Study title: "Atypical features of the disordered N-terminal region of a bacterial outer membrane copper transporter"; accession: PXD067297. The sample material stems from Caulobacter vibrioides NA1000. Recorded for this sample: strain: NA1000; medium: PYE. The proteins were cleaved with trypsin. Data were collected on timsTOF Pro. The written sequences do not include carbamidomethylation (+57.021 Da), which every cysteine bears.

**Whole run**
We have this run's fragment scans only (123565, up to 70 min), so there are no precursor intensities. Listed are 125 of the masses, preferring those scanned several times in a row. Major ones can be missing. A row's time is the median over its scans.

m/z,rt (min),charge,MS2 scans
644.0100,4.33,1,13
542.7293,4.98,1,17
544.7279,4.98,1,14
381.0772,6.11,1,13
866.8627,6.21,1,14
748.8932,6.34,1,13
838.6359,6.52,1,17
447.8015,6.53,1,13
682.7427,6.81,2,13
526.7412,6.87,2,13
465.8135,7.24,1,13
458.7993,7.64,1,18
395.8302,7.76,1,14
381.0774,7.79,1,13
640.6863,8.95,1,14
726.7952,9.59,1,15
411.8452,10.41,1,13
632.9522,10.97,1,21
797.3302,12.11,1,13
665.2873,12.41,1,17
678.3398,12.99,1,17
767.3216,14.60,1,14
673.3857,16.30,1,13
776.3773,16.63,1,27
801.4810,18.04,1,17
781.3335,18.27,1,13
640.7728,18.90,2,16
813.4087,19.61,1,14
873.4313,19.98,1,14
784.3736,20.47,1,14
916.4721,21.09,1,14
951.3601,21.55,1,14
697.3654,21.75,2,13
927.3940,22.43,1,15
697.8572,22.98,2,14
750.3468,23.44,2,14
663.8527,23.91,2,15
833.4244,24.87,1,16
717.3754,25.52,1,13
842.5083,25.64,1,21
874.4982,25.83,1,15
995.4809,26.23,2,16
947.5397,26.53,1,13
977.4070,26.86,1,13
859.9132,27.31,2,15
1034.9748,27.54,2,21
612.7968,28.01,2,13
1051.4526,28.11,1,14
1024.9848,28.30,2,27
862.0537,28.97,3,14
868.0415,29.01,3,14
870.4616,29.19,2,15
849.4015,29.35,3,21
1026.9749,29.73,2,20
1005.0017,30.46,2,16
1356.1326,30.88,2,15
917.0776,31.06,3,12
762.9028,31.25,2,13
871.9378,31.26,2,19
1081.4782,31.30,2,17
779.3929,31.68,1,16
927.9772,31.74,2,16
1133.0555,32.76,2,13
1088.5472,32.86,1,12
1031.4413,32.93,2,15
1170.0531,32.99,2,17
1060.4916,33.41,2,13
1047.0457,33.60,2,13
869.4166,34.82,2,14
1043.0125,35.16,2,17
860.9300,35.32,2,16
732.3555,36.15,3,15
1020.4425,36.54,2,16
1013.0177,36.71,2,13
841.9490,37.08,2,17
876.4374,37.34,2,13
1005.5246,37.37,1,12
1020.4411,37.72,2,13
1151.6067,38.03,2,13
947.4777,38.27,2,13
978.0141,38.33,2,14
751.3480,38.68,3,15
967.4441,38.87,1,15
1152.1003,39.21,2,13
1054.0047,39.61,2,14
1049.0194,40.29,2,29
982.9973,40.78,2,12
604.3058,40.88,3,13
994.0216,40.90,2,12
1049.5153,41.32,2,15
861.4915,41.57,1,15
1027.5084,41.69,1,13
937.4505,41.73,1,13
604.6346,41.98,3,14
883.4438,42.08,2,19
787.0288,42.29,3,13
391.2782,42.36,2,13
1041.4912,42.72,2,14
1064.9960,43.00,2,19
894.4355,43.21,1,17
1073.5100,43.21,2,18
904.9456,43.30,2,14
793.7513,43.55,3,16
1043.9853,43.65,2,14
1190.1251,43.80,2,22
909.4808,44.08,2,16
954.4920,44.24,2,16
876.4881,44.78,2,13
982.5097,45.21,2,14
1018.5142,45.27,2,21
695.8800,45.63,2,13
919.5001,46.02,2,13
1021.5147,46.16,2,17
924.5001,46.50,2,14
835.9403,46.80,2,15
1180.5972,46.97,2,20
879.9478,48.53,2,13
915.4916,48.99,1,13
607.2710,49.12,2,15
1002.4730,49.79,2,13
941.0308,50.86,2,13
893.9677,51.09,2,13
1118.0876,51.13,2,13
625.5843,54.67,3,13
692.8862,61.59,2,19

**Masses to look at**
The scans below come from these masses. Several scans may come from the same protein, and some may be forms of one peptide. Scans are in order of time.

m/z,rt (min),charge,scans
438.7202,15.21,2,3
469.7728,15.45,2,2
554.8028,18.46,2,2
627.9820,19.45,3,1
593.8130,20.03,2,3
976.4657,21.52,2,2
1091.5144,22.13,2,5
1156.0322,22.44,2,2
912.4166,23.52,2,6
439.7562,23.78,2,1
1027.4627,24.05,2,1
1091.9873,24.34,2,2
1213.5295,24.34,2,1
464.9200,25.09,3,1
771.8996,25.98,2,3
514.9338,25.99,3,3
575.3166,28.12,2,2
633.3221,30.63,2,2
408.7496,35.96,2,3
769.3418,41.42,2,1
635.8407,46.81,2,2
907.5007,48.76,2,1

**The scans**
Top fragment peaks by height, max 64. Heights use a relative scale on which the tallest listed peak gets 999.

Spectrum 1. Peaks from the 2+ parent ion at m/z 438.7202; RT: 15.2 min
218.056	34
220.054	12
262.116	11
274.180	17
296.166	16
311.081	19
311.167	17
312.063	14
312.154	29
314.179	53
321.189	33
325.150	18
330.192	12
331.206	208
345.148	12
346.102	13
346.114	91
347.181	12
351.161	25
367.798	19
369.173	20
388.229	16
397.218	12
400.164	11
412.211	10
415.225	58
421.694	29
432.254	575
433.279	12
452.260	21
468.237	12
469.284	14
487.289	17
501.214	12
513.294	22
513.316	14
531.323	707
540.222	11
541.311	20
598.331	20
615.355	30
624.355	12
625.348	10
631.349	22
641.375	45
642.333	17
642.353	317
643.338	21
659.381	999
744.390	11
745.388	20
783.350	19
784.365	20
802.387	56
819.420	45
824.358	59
Marked peaks: y2 +VR (274.180) | y3 +G (331.206) | y4 +T (432.254) | y5 +V (531.323) | y6 +Q (659.381) | y6++ (330.192) | y7 +C (819.420) | b2 +GC (218.056) | b3 +Q (346.114) | y3-NH3 (314.179) | y4-NH3 (415.225) | y5-H2O (513.316) | y6-H2O (641.375) | y6-NH3 (642.353) | y6-H2O++ (321.189) | y7-NH3 (802.387)
Matches:
- GCQVTGVR (confident)
From: Large ribosomal subunit protein uL3 (rplC, Q9A8V3)

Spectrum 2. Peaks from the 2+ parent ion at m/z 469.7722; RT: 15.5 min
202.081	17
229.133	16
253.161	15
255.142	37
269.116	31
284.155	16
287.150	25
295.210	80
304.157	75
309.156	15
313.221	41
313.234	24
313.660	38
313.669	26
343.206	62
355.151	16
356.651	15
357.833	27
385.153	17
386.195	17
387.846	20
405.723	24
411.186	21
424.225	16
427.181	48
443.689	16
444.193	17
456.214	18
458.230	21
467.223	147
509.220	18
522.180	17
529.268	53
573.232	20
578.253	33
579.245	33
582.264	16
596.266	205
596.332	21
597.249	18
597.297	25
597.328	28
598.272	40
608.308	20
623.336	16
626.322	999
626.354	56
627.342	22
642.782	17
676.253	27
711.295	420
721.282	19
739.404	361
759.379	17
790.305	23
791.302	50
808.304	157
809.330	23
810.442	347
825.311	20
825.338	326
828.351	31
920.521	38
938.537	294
Marked peaks: y3 +APR (343.206) | y4 +D (458.230) | y5 +A (529.268) | y6 +P (626.322) | y6++ (313.660) | y7 +L (739.404) | y8 +A (810.442) | y8++ (405.723) | b3 +KAL (313.221) | b6 +PAD (596.332) | y2-NH3 (255.142) | y6-H2O (608.308) | b3-H2O (295.210) | precursor (938.537)
Matches:
- KALPADAPR (confident)
From: Large ribosomal subunit protein uL3 (rplC, Q9A8V3)

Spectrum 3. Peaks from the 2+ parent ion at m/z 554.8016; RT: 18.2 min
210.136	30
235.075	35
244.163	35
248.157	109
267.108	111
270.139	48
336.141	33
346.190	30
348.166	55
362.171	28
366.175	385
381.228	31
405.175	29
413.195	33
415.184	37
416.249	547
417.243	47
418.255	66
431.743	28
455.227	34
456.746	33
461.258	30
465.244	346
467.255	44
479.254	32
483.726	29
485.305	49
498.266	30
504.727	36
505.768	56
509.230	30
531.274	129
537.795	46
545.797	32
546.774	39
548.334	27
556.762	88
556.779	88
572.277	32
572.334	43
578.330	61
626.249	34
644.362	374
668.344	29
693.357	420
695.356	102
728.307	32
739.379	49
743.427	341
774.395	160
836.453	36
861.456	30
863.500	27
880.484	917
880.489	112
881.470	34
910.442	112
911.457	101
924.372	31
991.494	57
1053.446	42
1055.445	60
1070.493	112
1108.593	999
Marked peaks: y2 +TK (248.157) | y4 +PA (416.249) | y5 +D (531.274) | y6 +I (644.362) | y7 +V (743.427) | y8 +H (880.489) | b3 +VEH (366.175) | b4 +V (465.244) | b5 +I (578.330) | b6 +D (693.357) | b8 +PA (861.456) | y8-H2O++ (431.743) | b3-H2O (348.166) | precursor-H2O++ (545.797) | precursor (1108.593) | internal EH (267.108)
Matches:
- VEHVIDPATK (confident)
From: Phenylalanine--tRNA ligase beta subunit (pheT, Q9A9E5)

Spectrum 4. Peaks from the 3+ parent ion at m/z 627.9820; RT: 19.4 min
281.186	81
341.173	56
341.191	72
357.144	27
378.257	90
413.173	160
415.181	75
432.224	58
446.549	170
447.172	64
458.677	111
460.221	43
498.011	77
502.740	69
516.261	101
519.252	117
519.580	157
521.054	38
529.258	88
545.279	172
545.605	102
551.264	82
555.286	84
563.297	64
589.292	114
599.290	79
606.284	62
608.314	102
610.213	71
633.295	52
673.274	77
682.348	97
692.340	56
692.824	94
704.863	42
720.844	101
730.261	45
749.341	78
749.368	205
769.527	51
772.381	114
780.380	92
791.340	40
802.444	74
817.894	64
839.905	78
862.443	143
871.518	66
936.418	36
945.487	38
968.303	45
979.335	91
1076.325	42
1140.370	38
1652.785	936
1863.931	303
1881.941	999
Marked peaks: nothing assigned
Matches: no reliable match

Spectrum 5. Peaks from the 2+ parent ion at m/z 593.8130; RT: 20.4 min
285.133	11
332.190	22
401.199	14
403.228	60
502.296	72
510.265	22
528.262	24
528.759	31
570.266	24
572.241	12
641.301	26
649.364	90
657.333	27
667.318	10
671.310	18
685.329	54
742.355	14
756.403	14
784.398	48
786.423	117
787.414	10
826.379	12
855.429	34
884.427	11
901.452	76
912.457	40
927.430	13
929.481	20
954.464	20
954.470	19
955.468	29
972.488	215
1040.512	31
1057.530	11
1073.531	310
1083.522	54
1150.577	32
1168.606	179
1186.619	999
Marked peaks: y3 +GQK (332.190) | y4 +A (403.228) | y5 +V (502.296) | y6 +F (649.364) | y7 +H (786.423) | y8 +D (901.452) | y9 +A (972.488) | y10 +T (1073.531) | b4 (401.199) | b6 +HF (685.329) | b7 +V (784.398) | b8 +A (855.429) | b9 +G (912.457) | b10 +Q (1040.512) | y8-NH3 (884.427) | y9-H2O (954.470) | y9-NH3 (955.468) | y10-H2O++ (528.262) | y10-NH3++ (528.759) | b6-H2O (667.318) | a6 (657.333) | a7 (756.403) | precursor (1186.619) | internal HF (285.133)
Matches:
- LTADHFVAGQK (confident)
From: Large ribosomal subunit protein uL3 (rplC, Q9A8V3)

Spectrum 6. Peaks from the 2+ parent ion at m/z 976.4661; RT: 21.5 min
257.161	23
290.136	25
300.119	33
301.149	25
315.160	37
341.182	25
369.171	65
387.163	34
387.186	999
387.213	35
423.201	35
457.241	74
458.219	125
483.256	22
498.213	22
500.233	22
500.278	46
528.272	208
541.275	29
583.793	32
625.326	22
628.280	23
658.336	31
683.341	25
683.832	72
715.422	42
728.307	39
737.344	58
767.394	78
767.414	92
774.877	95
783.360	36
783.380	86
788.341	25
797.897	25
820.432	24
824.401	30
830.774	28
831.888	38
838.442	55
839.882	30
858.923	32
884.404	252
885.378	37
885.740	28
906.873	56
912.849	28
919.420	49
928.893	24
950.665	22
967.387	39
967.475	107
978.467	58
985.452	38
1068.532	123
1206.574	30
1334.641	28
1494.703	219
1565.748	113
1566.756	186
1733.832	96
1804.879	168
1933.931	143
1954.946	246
Marked peaks: y3 +AAE (290.136) | y4 +P (387.186) | y5 +A (458.219) | y9 (884.404) | y10 +T (985.452) | y17 (1566.756) | b3 +KAG (257.161) | b5 +EA (457.241) | b6 +A (528.272) | b7 +P (625.326) | b9 +AA (767.414) | b10 +A (838.442) | b11 +E (967.475) | b12 +T (1068.532) | b15++ +PAE (683.341) | b16 +E (1494.703) | b17 +A (1565.748) | b17++ (783.380) | b18++ +P (831.888) | b19 +A (1733.832) | b20 +A (1804.879) | b4-NH3 (369.171) | b10-H2O (820.432) | b17-NH3++ (774.877) | b19-NH3++ (858.923)
Matches:
- KAGEAAPAAAETPAEEAPAAE (confident)
From: Large ribosomal subunit protein uL3 (rplC, Q9A8V3)

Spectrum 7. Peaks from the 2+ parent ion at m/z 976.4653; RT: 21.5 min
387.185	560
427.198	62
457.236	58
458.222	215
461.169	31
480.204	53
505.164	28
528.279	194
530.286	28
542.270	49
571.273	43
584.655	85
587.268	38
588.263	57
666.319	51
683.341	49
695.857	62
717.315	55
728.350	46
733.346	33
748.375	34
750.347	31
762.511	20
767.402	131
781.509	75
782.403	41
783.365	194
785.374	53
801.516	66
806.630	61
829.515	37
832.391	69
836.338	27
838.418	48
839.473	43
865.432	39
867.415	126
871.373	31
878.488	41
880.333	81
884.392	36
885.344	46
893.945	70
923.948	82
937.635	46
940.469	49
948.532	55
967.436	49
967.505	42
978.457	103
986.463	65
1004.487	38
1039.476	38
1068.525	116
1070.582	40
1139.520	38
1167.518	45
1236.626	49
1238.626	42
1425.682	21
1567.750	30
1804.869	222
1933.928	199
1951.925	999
The same precursor as scan 6 and at about the same time. The peaks in common include that scan's b9, b12, b15++, b17++, b20, y4, y5 and y9.
Marked peaks: y4 (387.185) | y5 +A (458.222) | y6 +E (587.268) | y9 +PAE (884.392) | b5 (457.236) | b6 +A (528.279) | b9 +PAA (767.402) | b12 +AET (1068.525) | b14 +PA (1236.626) | b15++ +E (683.341) | b17++ +EA (783.365) | b19++ +PA (867.415) | b20 +A (1804.869) | y10-H2O (967.436) | y12-H2O (1167.518) | b20-H2O++ (893.945) | precursor (1951.925)
Matches:
- KAGEAAPAAAETPAEEAPAAE (confident)
From: Large ribosomal subunit protein uL3 (rplC, Q9A8V3)

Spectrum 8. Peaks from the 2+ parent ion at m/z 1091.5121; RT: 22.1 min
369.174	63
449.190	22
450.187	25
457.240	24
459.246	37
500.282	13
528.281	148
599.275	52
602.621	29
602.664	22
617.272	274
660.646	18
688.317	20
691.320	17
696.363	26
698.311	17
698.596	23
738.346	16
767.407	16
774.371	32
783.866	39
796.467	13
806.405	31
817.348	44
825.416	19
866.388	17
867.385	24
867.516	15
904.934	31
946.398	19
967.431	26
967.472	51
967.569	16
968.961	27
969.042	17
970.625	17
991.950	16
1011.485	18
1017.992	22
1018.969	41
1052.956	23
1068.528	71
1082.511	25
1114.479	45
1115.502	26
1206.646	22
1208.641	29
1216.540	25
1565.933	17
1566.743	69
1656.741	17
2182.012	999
Compared with scan 6, the neutral mass is about 230.09 Da heavier. Recurring here: that scan's b5, b6, b9, b11 and b12. Moved by the same mass: that scan's y4 to 617.272 (y6 here), y5 to 688.317 (y7 here), y9 to 1114.479 (y11 here).
Marked peaks: y4 (449.190) | y6 +PA (617.272) | y7 +A (688.317) | y8 +E (817.348) | y9 +E (946.398) | y11 +PA (1114.479) | b5 (457.240) | b6 +A (528.281) | b8 +PA (696.363) | b9 +A (767.407) | b11 +AE (967.472) | b12 +T (1068.528) | b22++ (1017.992) | y6-H2O (599.275) | b4-NH3 (369.174) | b17-H2O++ (774.371) | a6 (500.282) | precursor-H2O++ (1082.511) | precursor (2182.012)
Matches:
- KAGEAAPAAAETPAEEAPAAETE (confident)
From: Large ribosomal subunit protein uL3 (rplC, Q9A8V3)

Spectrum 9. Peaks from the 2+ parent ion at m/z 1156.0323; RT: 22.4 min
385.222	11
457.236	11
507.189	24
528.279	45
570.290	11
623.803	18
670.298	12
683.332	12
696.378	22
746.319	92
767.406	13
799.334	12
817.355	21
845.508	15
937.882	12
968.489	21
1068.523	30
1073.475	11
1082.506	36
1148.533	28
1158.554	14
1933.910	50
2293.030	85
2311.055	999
Compared with scan 8, this peptide measures about 129.04 Da heavier. The peaks in common include scan 8's b5, b6, b8, b9 and b12. Moved by the same mass, divided by the ion's charge: scan 8's b22++ to 1082.506 (b23++ here), y6 to 746.319 (y7 here), y7 to 817.355 (y8 here).
Marked peaks: y4 (507.189) | y7 +PAA (746.319) | y8 +A (817.355) | b5 (457.236) | b6 +A (528.279) | b8 +PA (696.378) | b9 +A (767.406) | b12 +AET (1068.523) | b15++ +PAE (683.332) | b21 (1933.910) | b23++ +TE (1082.506) | y8-H2O (799.334) | precursor (2311.055)
Matches:
- KAGEAAPAAAETPAEEAPAAETEE (fairly confident)
From: Large ribosomal subunit protein uL3 (rplC, Q9A8V3)

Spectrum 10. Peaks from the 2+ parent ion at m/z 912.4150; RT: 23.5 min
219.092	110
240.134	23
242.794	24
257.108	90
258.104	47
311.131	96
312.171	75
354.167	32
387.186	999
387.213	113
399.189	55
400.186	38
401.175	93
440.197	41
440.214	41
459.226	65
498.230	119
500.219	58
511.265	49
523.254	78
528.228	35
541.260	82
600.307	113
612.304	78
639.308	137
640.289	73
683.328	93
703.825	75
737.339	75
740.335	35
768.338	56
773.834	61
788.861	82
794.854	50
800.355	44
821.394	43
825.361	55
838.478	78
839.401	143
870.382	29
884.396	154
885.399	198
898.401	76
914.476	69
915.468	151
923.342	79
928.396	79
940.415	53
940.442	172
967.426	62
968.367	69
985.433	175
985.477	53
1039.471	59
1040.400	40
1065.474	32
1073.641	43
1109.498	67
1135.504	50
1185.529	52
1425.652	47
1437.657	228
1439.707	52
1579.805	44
Against scan 7, the neutral mass is about 128.10 Da lighter. Shared peaks include scan 7's y4 and y9. Moved by the same mass: scan 7's b6 to 400.186 (b5 here), b9 to 639.308 (b8 here), b12 to 940.442 (b11 here).
Marked peaks: y4 (387.186) | y9 (884.396) | y10 +T (985.433) | y12 +AE (1185.529) | b3 +AGE (258.104) | b5 +AA (400.186) | b8 +PAA (639.308) | b10 +AE (839.401) | b11 +T (940.442) | b16 (1437.657) | y5-H2O (440.214) | y10-H2O (967.426) | b4-H2O (311.131) | b10-H2O (821.394) | internal AAP (240.134) | internal AETP (399.189) | internal PAAAET (541.260)
Matches:
- AGEAAPAAAETPAEEAPAAE (fairly confident)
From: Large ribosomal subunit protein uL3 (rplC, Q9A8V3)

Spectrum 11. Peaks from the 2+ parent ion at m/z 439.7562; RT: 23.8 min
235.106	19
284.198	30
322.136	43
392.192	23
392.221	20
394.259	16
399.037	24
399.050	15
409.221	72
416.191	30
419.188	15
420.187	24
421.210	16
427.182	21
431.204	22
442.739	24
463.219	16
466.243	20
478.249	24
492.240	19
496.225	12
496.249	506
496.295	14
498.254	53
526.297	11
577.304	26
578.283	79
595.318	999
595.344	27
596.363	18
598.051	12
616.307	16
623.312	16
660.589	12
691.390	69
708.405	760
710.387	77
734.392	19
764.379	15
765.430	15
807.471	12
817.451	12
Marked peaks: y5 (595.318) | y6 +L (708.405) | y7 +G (765.430) | b3 +LGL (284.198) | y5-H2O (577.304) | y5-NH3 (578.283) | y6-NH3 (691.390) | internal PPPE (421.210)
Matches:
- LGLPPPER (leaning)
From: ATP-dependent nuclease subunit B AddB (addB, A0A0H3CC48), if the peptide is right

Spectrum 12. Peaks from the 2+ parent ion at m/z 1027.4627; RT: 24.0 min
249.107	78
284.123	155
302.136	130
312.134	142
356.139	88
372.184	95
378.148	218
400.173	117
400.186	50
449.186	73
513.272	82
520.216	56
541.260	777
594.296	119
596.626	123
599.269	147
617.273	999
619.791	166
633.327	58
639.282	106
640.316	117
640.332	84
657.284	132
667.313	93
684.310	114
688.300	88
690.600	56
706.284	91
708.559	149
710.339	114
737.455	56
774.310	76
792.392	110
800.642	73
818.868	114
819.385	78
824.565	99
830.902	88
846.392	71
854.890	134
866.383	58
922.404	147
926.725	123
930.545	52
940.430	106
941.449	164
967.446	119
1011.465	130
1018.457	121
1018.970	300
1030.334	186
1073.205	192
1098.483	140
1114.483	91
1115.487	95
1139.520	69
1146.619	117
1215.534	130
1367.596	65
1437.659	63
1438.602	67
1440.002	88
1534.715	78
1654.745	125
Against scan 8, the neutral mass is about 128.10 Da lighter. The peaks in common include that scan's y4, y6 and y11. Moved by the same mass: scan 8's b6 to 400.186 (b5 here), b12 to 940.430 (b11 here).
Marked peaks: y2 +TE (249.107) | y3 +E (378.148) | y4 +A (449.186) | y5 +A (520.216) | y6 +P (617.273) | y11 (1114.483) | y12 +T (1215.534) | y17 (1654.745) | b5 (400.186) | b9 (710.339) | b11 +ET (940.430) | b16 (1437.659) | b17 +P (1534.715) | y6-H2O (599.269) | a5 (372.184) | precursor-H2O++ (1018.457) | internal AET-H2O (284.123) | internal AET (302.136) | internal PAAAET (541.260) | y11 isotope (1115.487)
Matches:
- AGEAAPAAAETPAEEAPAAETE (fairly confident)
From: Large ribosomal subunit protein uL3 (rplC, Q9A8V3)

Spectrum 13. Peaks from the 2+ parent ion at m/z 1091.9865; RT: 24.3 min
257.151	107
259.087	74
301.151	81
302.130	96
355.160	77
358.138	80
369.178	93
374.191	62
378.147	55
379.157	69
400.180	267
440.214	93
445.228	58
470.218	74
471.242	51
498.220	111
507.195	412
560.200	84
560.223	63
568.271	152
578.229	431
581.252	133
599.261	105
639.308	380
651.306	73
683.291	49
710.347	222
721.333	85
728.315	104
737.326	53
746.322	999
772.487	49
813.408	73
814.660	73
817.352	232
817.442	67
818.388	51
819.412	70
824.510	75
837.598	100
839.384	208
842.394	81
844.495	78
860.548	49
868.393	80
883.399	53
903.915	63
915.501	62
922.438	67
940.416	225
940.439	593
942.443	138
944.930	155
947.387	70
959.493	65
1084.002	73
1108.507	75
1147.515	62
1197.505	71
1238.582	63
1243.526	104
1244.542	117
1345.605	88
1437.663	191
Compared with scan 9, the neutral mass is about 128.09 Da lighter. Shared peaks include scan 9's y4, y7 and y8. Shifted by that mass: that scan's b6 to 400.180 (b5 here), b9 to 639.308 (b8 here), b12 to 940.439 (b11 here).
Marked peaks: y3 +TEE (378.147) | y4 +E (507.195) | y5 +A (578.229) | y7 +PA (746.322) | y8 +A (817.352) | y12 (1243.526) | b5 (400.180) | b7 +PA (568.271) | b8 +A (639.308) | b9 +A (710.347) | b10 +E (839.384) | b11 +T (940.439) | b13 +PA (1108.507) | b16 +EEA (1437.663) | y5-H2O (560.223) | y7-H2O (728.315) | b11-H2O (922.438) | internal EAAP (369.178) | internal PAAAE (440.214) | internal PAEEA (498.220)
Matches:
- AGEAAPAAAETPAEEAPAAETEE (confident)
From: Large ribosomal subunit protein uL3 (rplC, Q9A8V3)

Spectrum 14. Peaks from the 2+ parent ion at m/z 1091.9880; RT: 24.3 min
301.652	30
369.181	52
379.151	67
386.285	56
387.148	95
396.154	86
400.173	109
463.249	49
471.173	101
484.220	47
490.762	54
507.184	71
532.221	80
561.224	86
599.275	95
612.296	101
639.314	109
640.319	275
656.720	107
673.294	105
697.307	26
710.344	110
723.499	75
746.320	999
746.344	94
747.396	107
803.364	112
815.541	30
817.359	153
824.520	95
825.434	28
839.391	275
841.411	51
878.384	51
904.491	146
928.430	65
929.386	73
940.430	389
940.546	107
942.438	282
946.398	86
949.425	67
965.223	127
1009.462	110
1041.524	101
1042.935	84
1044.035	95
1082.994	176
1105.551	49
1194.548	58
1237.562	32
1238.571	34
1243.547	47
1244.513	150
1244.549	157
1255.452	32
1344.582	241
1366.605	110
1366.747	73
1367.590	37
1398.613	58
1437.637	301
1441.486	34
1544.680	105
The same precursor as scan 13 and at about the same time. The peaks in common include scan 13's b9, b10, b11, b16, y4, y7, y8 and y12.
Marked peaks: y4 (507.184) | y7 +PAA (746.320) | y8 +A (817.359) | y9 +E (946.398) | y12 +PAE (1243.547) | y13 +T (1344.582) | y15 +AE (1544.680) | b8 (639.314) | b9 +A (710.344) | b10 +E (839.391) | b11 +T (940.430) | b14 +PAE (1237.562) | b15 +E (1366.605) | b16 +A (1437.637) | precursor-H2O++ (1082.994) | b14 isotope (1238.571)
Matches:
- AGEAAPAAAETPAEEAPAAETEE (fairly confident)
From: Large ribosomal subunit protein uL3 (rplC, Q9A8V3)

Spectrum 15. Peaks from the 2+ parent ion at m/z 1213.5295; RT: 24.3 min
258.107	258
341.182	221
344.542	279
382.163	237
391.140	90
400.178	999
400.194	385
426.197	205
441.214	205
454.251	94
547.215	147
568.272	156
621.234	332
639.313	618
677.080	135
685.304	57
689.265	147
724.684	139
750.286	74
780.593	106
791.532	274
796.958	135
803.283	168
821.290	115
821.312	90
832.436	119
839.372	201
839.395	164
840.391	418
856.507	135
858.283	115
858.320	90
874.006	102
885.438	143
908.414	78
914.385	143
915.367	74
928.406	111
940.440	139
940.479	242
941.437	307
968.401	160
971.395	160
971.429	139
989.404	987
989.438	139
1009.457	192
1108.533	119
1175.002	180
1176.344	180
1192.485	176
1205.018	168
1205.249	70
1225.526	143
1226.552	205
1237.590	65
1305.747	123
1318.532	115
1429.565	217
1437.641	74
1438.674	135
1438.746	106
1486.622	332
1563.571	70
Relative to scan 14, the neutral mass is about 243.08 Da heavier. Shared peaks include scan 14's b8, b10, b11 and b16. Shifted by that mass: scan 14's y7 to 989.404 (y10 here), y12 to 1486.622 (y15 here).
Marked peaks: y4 (391.140) | y6 +TE (621.234) | y7 +E (750.286) | y8 +A (821.312) | y10 +PA (989.404) | y13 +EEA (1318.532) | y15 +PA (1486.622) | b3 +AGE (258.107) | b5 +AA (400.178) | b7 +PA (568.272) | b8 +A (639.313) | b10 +AE (839.395) | b11 +T (940.440) | b13 +PA (1108.533) | b14 +E (1237.590) | b16 +EA (1437.641) | y10-H2O (971.395) | precursor-NH3++ (1205.018)
Matches:
- AGEAAPAAAETPAEEAPAAETEEGEG (confident)
From: Large ribosomal subunit protein uL3 (rplC, Q9A8V3)

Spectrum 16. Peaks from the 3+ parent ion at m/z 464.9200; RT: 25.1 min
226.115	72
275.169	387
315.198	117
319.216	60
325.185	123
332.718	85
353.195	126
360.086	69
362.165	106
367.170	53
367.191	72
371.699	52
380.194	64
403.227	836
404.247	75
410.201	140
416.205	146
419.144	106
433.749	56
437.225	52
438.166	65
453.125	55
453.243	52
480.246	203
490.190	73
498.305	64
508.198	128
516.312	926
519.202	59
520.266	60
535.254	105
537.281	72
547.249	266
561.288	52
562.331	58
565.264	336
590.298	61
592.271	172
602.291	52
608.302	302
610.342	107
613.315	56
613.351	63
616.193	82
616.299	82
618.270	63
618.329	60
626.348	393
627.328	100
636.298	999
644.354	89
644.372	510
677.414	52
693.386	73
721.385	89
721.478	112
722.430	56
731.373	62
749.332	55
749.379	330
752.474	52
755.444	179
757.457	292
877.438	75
Marked peaks: y3 +GAK (275.169) | y5 +GA (403.227) | y6 +L (516.312) | y7 +Q (644.372) | y8 +L (757.457) | b5 (565.264) | b6 +A (636.298) | b7 +L (749.379) | b8 +Q (877.438) | b2-H2O (226.115) | b5-H2O (547.249) | b7-H2O (731.373) | a6 (608.302) | a7 (721.385)
Matches:
- KDGYTALQLGAGAK (fairly confident)
From: Large ribosomal subunit protein uL3 (rplC, Q9A8V3)

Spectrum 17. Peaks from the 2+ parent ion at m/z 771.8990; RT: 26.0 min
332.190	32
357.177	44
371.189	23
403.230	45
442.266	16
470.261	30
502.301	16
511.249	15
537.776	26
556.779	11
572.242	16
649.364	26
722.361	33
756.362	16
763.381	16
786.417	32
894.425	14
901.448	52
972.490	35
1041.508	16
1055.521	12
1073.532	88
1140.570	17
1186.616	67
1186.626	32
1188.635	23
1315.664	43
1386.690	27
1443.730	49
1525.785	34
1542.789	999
Compared with scan 5, the neutral mass is about 356.17 Da heavier. The peaks in common include scan 5's y3, y4, y5, y6, y7, y8, y9 and y10. Shifted by that mass: that scan's b6 to 1041.508 (b10 here), b7 to 1140.570 (b11 here).
Marked peaks: y3 +GQK (332.190) | y4 +A (403.230) | y5 +V (502.301) | y6 +F (649.364) | y7 +H (786.417) | y8 +D (901.448) | y9 +A (972.490) | y10 +T (1073.532) | y11 +L (1186.626) | y12 +E (1315.664) | y13 +A (1386.690) | y14 +G (1443.730) | y14++ (722.361) | b4 (357.177) | b5 +L (470.261) | b9 (894.425) | b10 +F (1041.508) | b11 +V (1140.570) | y10-H2O (1055.521) | a5 (442.266) | precursor-NH3++ (763.381) | precursor (1542.789)
Matches:
- VGAELTADHFVAGQK (confident)
From: Large ribosomal subunit protein uL3 (rplC, Q9A8V3)

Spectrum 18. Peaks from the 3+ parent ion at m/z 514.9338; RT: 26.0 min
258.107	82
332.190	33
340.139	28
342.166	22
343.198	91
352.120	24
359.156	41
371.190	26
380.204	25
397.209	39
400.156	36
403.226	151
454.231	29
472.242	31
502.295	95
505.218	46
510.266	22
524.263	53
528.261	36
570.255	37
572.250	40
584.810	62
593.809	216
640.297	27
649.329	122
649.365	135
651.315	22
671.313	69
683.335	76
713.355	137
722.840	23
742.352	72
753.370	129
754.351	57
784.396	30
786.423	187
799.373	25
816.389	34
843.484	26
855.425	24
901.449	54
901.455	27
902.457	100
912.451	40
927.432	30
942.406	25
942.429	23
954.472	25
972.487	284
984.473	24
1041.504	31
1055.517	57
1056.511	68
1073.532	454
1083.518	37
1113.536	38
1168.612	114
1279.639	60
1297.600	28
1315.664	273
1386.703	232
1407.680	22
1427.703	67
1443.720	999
Same neutral mass as scan 17, in a different charge state and at about the same time. Recurring here: scan 17's y6, y7, y8, y9, y10, y12, y13 and y14.
Marked peaks: y3 +GQK (332.190) | y4 +A (403.226) | y5 +V (502.295) | y6 +F (649.365) | y7 +H (786.423) | y8 +D (901.455) | y9 +A (972.487) | y10 +T (1073.532) | y11++ +L (593.809) | y12 +E (1315.664) | y13 +A (1386.703) | y14 +G (1443.720) | b10 (1041.504) | y9-H2O (954.472) | y10-H2O (1055.517) | y10-NH3 (1056.511) | y10-H2O++ (528.261) | y11-H2O (1168.612) | y11-H2O++ (584.810) | y12-H2O++ (649.329) | y14-H2O++ (713.355) | internal GAE (258.107) | internal GAEL (371.190)
Matches:
- VGAELTADHFVAGQK (confident)
From: Large ribosomal subunit protein uL3 (rplC, Q9A8V3)

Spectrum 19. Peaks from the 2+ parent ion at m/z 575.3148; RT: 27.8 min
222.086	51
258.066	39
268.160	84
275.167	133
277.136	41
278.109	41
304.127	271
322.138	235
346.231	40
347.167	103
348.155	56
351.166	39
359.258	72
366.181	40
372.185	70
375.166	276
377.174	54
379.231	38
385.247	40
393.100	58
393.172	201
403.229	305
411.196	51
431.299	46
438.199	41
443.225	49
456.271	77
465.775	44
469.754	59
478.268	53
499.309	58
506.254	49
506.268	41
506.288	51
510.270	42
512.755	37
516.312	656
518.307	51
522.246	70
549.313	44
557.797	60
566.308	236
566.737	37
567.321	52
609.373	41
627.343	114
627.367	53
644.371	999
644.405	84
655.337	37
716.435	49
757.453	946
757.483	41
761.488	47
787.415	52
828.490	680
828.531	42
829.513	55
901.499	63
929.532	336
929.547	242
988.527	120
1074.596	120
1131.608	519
Against scan 16, the neutral mass is about 243.12 Da lighter. The peaks in common include that scan's y3, y5, y6, y7 and y8. Shifted by that mass: scan 16's b5 to 322.138 (b3 here), b6 to 393.172 (b4 here), b7 to 506.268 (b5 here).
Marked peaks: y3 +GAK (275.167) | y5 +GA (403.229) | y6 +L (516.312) | y7 +Q (644.371) | y8 +L (757.453) | y8++ (379.231) | y9 +A (828.490) | y10 +T (929.547) | b3 +GYT (322.138) | b4 +A (393.172) | b5 +L (506.268) | y7-NH3 (627.343) | y10-H2O++ (456.271) | y11-H2O (1074.596) | b3-H2O (304.127) | b4-H2O (375.166) | a5 (478.268) | precursor-H2O++ (566.308)
Matches:
- GYTALQLGAGAK (confident)
From: Large ribosomal subunit protein uL3 (rplC, Q9A8V3)

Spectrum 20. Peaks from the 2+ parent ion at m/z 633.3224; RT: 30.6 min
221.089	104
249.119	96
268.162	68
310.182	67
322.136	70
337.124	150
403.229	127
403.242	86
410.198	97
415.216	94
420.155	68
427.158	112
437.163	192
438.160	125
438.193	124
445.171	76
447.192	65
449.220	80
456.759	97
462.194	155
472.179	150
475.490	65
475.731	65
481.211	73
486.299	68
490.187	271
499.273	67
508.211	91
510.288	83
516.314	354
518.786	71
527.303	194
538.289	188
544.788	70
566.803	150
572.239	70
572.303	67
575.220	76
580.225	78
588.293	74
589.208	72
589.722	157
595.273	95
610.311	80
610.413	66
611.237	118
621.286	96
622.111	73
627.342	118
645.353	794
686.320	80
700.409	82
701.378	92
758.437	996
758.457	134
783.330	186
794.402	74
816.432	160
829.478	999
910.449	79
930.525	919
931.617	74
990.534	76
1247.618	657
Marked peaks: y5 (403.229) | y6 +L (516.314) | y7 +Q[+0.9840] (645.353) | y8 +L (758.437) | y9 +A (829.478) | y10 +T (930.525) | b4 (437.163) | b5 +A (508.211) | b6 +L (621.286) | y10-H2O++ (456.759) | y11-H2O++ (538.289) | y12-H2O++ (566.803) | b5-H2O (490.187) | internal GYT (322.136) | internal TALQ[+0.9840] (415.216)
Matches:
- DGYTALQ[+0.9840]LGAGAK (confident)
From: Large ribosomal subunit protein uL3 (rplC, Q9A8V3)

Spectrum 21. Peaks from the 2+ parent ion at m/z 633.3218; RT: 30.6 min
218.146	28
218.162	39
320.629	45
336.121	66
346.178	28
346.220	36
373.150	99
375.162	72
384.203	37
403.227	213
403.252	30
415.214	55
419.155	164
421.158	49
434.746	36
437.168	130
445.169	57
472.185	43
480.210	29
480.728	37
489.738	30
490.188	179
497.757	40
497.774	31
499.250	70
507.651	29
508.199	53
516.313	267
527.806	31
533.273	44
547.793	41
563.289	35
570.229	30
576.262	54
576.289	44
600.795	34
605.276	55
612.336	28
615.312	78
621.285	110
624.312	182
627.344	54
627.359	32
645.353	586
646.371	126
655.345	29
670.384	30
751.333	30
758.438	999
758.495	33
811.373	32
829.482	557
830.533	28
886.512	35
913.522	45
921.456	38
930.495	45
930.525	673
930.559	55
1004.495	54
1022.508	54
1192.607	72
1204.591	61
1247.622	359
The same precursor as scan 20 and at about the same time. The peaks in common include scan 20's b5, b6, y5, y6, y7, y8, y9 and y10.
Marked peaks: y2 +AK (218.146) | y5 +GAG (403.227) | y6 +L (516.313) | y7 +Q[+0.9840] (645.353) | y8 +L (758.438) | y9 +A (829.482) | y10 +T (930.525) | b3 +DGY (336.121) | b4 +T (437.168) | b5 +A (508.199) | b6 +L (621.285) | b4-H2O (419.155) | b5-H2O (490.188) | a5 (480.210) | precursor-H2O++ (624.312) | internal TALQ[+0.9840] (415.214)
Matches:
- DGYTALQ[+0.9840]LGAGAK (confident)
From: Large ribosomal subunit protein uL3 (rplC, Q9A8V3)

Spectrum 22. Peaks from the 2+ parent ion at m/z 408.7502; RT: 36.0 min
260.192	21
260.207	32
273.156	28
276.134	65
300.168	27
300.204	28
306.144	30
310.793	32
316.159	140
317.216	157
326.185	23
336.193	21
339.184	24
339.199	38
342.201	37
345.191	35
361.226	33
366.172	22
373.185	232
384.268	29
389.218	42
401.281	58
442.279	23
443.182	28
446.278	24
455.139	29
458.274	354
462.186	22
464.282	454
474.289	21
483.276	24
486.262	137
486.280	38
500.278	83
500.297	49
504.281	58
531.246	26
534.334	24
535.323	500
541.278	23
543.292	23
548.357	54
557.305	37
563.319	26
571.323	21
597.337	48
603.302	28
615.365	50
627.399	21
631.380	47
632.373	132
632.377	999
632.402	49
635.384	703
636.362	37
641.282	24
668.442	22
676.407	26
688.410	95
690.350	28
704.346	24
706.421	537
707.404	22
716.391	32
Marked peaks: y2 +LK (260.192) | y3 +G (317.216) | y4 +F (464.282) | y5 +A (535.323) | y6 +P (632.377) | b5 (500.278) | b6 +G (557.305) | internal AFG (276.134) | internal PAFG (373.185) | internal AFGL (389.218)
Matches:
- ALPAFGLK (fairly confident)
From: Cytochrome c oxidase subunit 2 (coxB, A0A0H3CF54)

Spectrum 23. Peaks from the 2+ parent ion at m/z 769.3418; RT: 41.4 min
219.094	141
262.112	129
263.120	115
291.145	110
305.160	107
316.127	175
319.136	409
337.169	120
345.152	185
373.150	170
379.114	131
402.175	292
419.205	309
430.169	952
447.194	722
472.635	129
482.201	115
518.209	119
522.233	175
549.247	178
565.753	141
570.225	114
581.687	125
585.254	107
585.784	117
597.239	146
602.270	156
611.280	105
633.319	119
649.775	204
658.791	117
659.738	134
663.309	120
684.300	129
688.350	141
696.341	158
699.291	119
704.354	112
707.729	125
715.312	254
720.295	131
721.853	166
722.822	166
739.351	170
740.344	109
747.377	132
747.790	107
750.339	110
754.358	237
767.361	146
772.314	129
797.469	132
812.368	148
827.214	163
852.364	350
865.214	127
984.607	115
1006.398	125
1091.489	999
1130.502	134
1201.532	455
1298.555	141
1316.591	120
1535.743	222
Marked peaks: nothing assigned
Matches: unknown

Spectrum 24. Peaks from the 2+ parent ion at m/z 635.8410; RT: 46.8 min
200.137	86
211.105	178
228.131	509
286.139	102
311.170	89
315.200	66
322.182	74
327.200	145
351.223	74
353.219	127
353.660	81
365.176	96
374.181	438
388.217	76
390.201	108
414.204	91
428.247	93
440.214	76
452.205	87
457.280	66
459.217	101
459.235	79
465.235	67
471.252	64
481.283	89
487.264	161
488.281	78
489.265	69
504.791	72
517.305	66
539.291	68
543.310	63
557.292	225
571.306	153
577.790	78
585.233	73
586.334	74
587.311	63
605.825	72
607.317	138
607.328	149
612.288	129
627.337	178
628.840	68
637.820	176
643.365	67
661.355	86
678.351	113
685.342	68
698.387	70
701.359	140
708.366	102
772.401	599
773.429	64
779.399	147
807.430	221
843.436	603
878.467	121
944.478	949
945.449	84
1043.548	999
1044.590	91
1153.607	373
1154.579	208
Marked peaks: y3 +HAF (374.181) | y4 +I (487.264) | y5 +V (586.334) | y6 +D (701.359) | y7 +A (772.401) | y8 +A (843.436) | y9 +T (944.478) | y10 +V (1043.548) | b2 +VQ (228.131) | b3 +V (327.200) | b4 +T (428.247) | b7 +AAD (685.342) | y11-H2O (1153.607) | y11-NH3 (1154.579) | y11-NH3++ (577.790) | b2-NH3 (211.105) | b5-H2O (481.283) | a2 (200.137) | precursor-NH3++ (627.337) | internal ADV (286.139)
Matches:
- VQVTAADVIHAF (confident)
From: Cytochrome c oxidase subunit 2 (coxB, A0A0H3CF54)

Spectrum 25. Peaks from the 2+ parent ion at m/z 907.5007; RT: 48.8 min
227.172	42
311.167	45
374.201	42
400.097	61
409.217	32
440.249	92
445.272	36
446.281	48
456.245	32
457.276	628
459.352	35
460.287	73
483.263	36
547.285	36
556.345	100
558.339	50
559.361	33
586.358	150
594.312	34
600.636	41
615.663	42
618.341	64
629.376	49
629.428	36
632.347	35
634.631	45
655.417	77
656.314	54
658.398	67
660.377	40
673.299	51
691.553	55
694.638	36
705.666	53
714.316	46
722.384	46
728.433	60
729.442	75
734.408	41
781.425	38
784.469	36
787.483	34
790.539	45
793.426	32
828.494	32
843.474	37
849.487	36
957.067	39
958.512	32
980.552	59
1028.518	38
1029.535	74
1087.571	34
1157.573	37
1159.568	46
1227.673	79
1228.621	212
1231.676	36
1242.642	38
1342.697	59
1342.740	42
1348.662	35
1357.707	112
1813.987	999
Marked peaks: y4 (457.276) | y5 +V (556.345) | y6 +V (655.417) | y12 (1228.621) | b5 (586.358) | b7 +AA (728.433) | b8 +D (843.474) | b11 +NAM (1159.568) | b13 +VV (1357.707) | y4-NH3 (440.249) | precursor (1813.987)
Matches:
- VPYLLAADNAMVVPVNK (fairly confident)
From: Cytochrome c oxidase subunit 2 (coxB, A0A0H3CF54)

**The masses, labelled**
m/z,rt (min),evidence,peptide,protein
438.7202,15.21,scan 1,GCQVTGVR,rplC
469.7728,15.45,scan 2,KALPADAPR,rplC
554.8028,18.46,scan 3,VEHVIDPATK,pheT
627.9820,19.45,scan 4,unlabelled,-
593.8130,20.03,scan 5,LTADHFVAGQK,rplC
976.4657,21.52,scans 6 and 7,KAGEAAPAAAETPAEEAPAAE,rplC
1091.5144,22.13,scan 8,KAGEAAPAAAETPAEEAPAAETE,rplC
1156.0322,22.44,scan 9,KAGEAAPAAAETPAEEAPAAETEE,rplC
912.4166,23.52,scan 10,AGEAAPAAAETPAEEAPAAE,rplC
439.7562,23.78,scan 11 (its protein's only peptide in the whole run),LGLPPPER (uncertain),"addB, if the peptide is right (rests on one peptide)"
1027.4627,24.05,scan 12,AGEAAPAAAETPAEEAPAAETE,rplC
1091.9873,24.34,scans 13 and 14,AGEAAPAAAETPAEEAPAAETEE,rplC
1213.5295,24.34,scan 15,AGEAAPAAAETPAEEAPAAETEEGEG,rplC
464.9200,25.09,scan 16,KDGYTALQLGAGAK,rplC
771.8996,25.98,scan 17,VGAELTADHFVAGQK,rplC
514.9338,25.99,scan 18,VGAELTADHFVAGQK,rplC
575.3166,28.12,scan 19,GYTALQLGAGAK,rplC
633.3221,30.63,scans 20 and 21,DGYTALQ[+0.9840]LGAGAK,rplC
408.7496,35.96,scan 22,ALPAFGLK,coxB
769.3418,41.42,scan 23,unlabelled,-
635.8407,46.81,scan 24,VQVTAADVIHAF,coxB
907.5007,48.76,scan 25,VPYLLAADNAMVVPVNK,coxB

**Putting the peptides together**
- Scans 1, 2, 5, 6, 7, 8, 9, 10, 12, 13, 14, 15, 16, 17, 18, 19, 20 and 21: 14 peptides of Large ribosomal subunit protein uL3 (rplC, Q9A8V3). These scans cover residues 37-44, 48-61, 98-112, 215-223 and 229-255 of its 255 residues.
- Scans 22, 24 and 25: 3 peptides of Cytochrome c oxidase subunit 2 (coxB, A0A0H3CF54). These scans cover residues 174-190 and 194-213 of its 309 residues.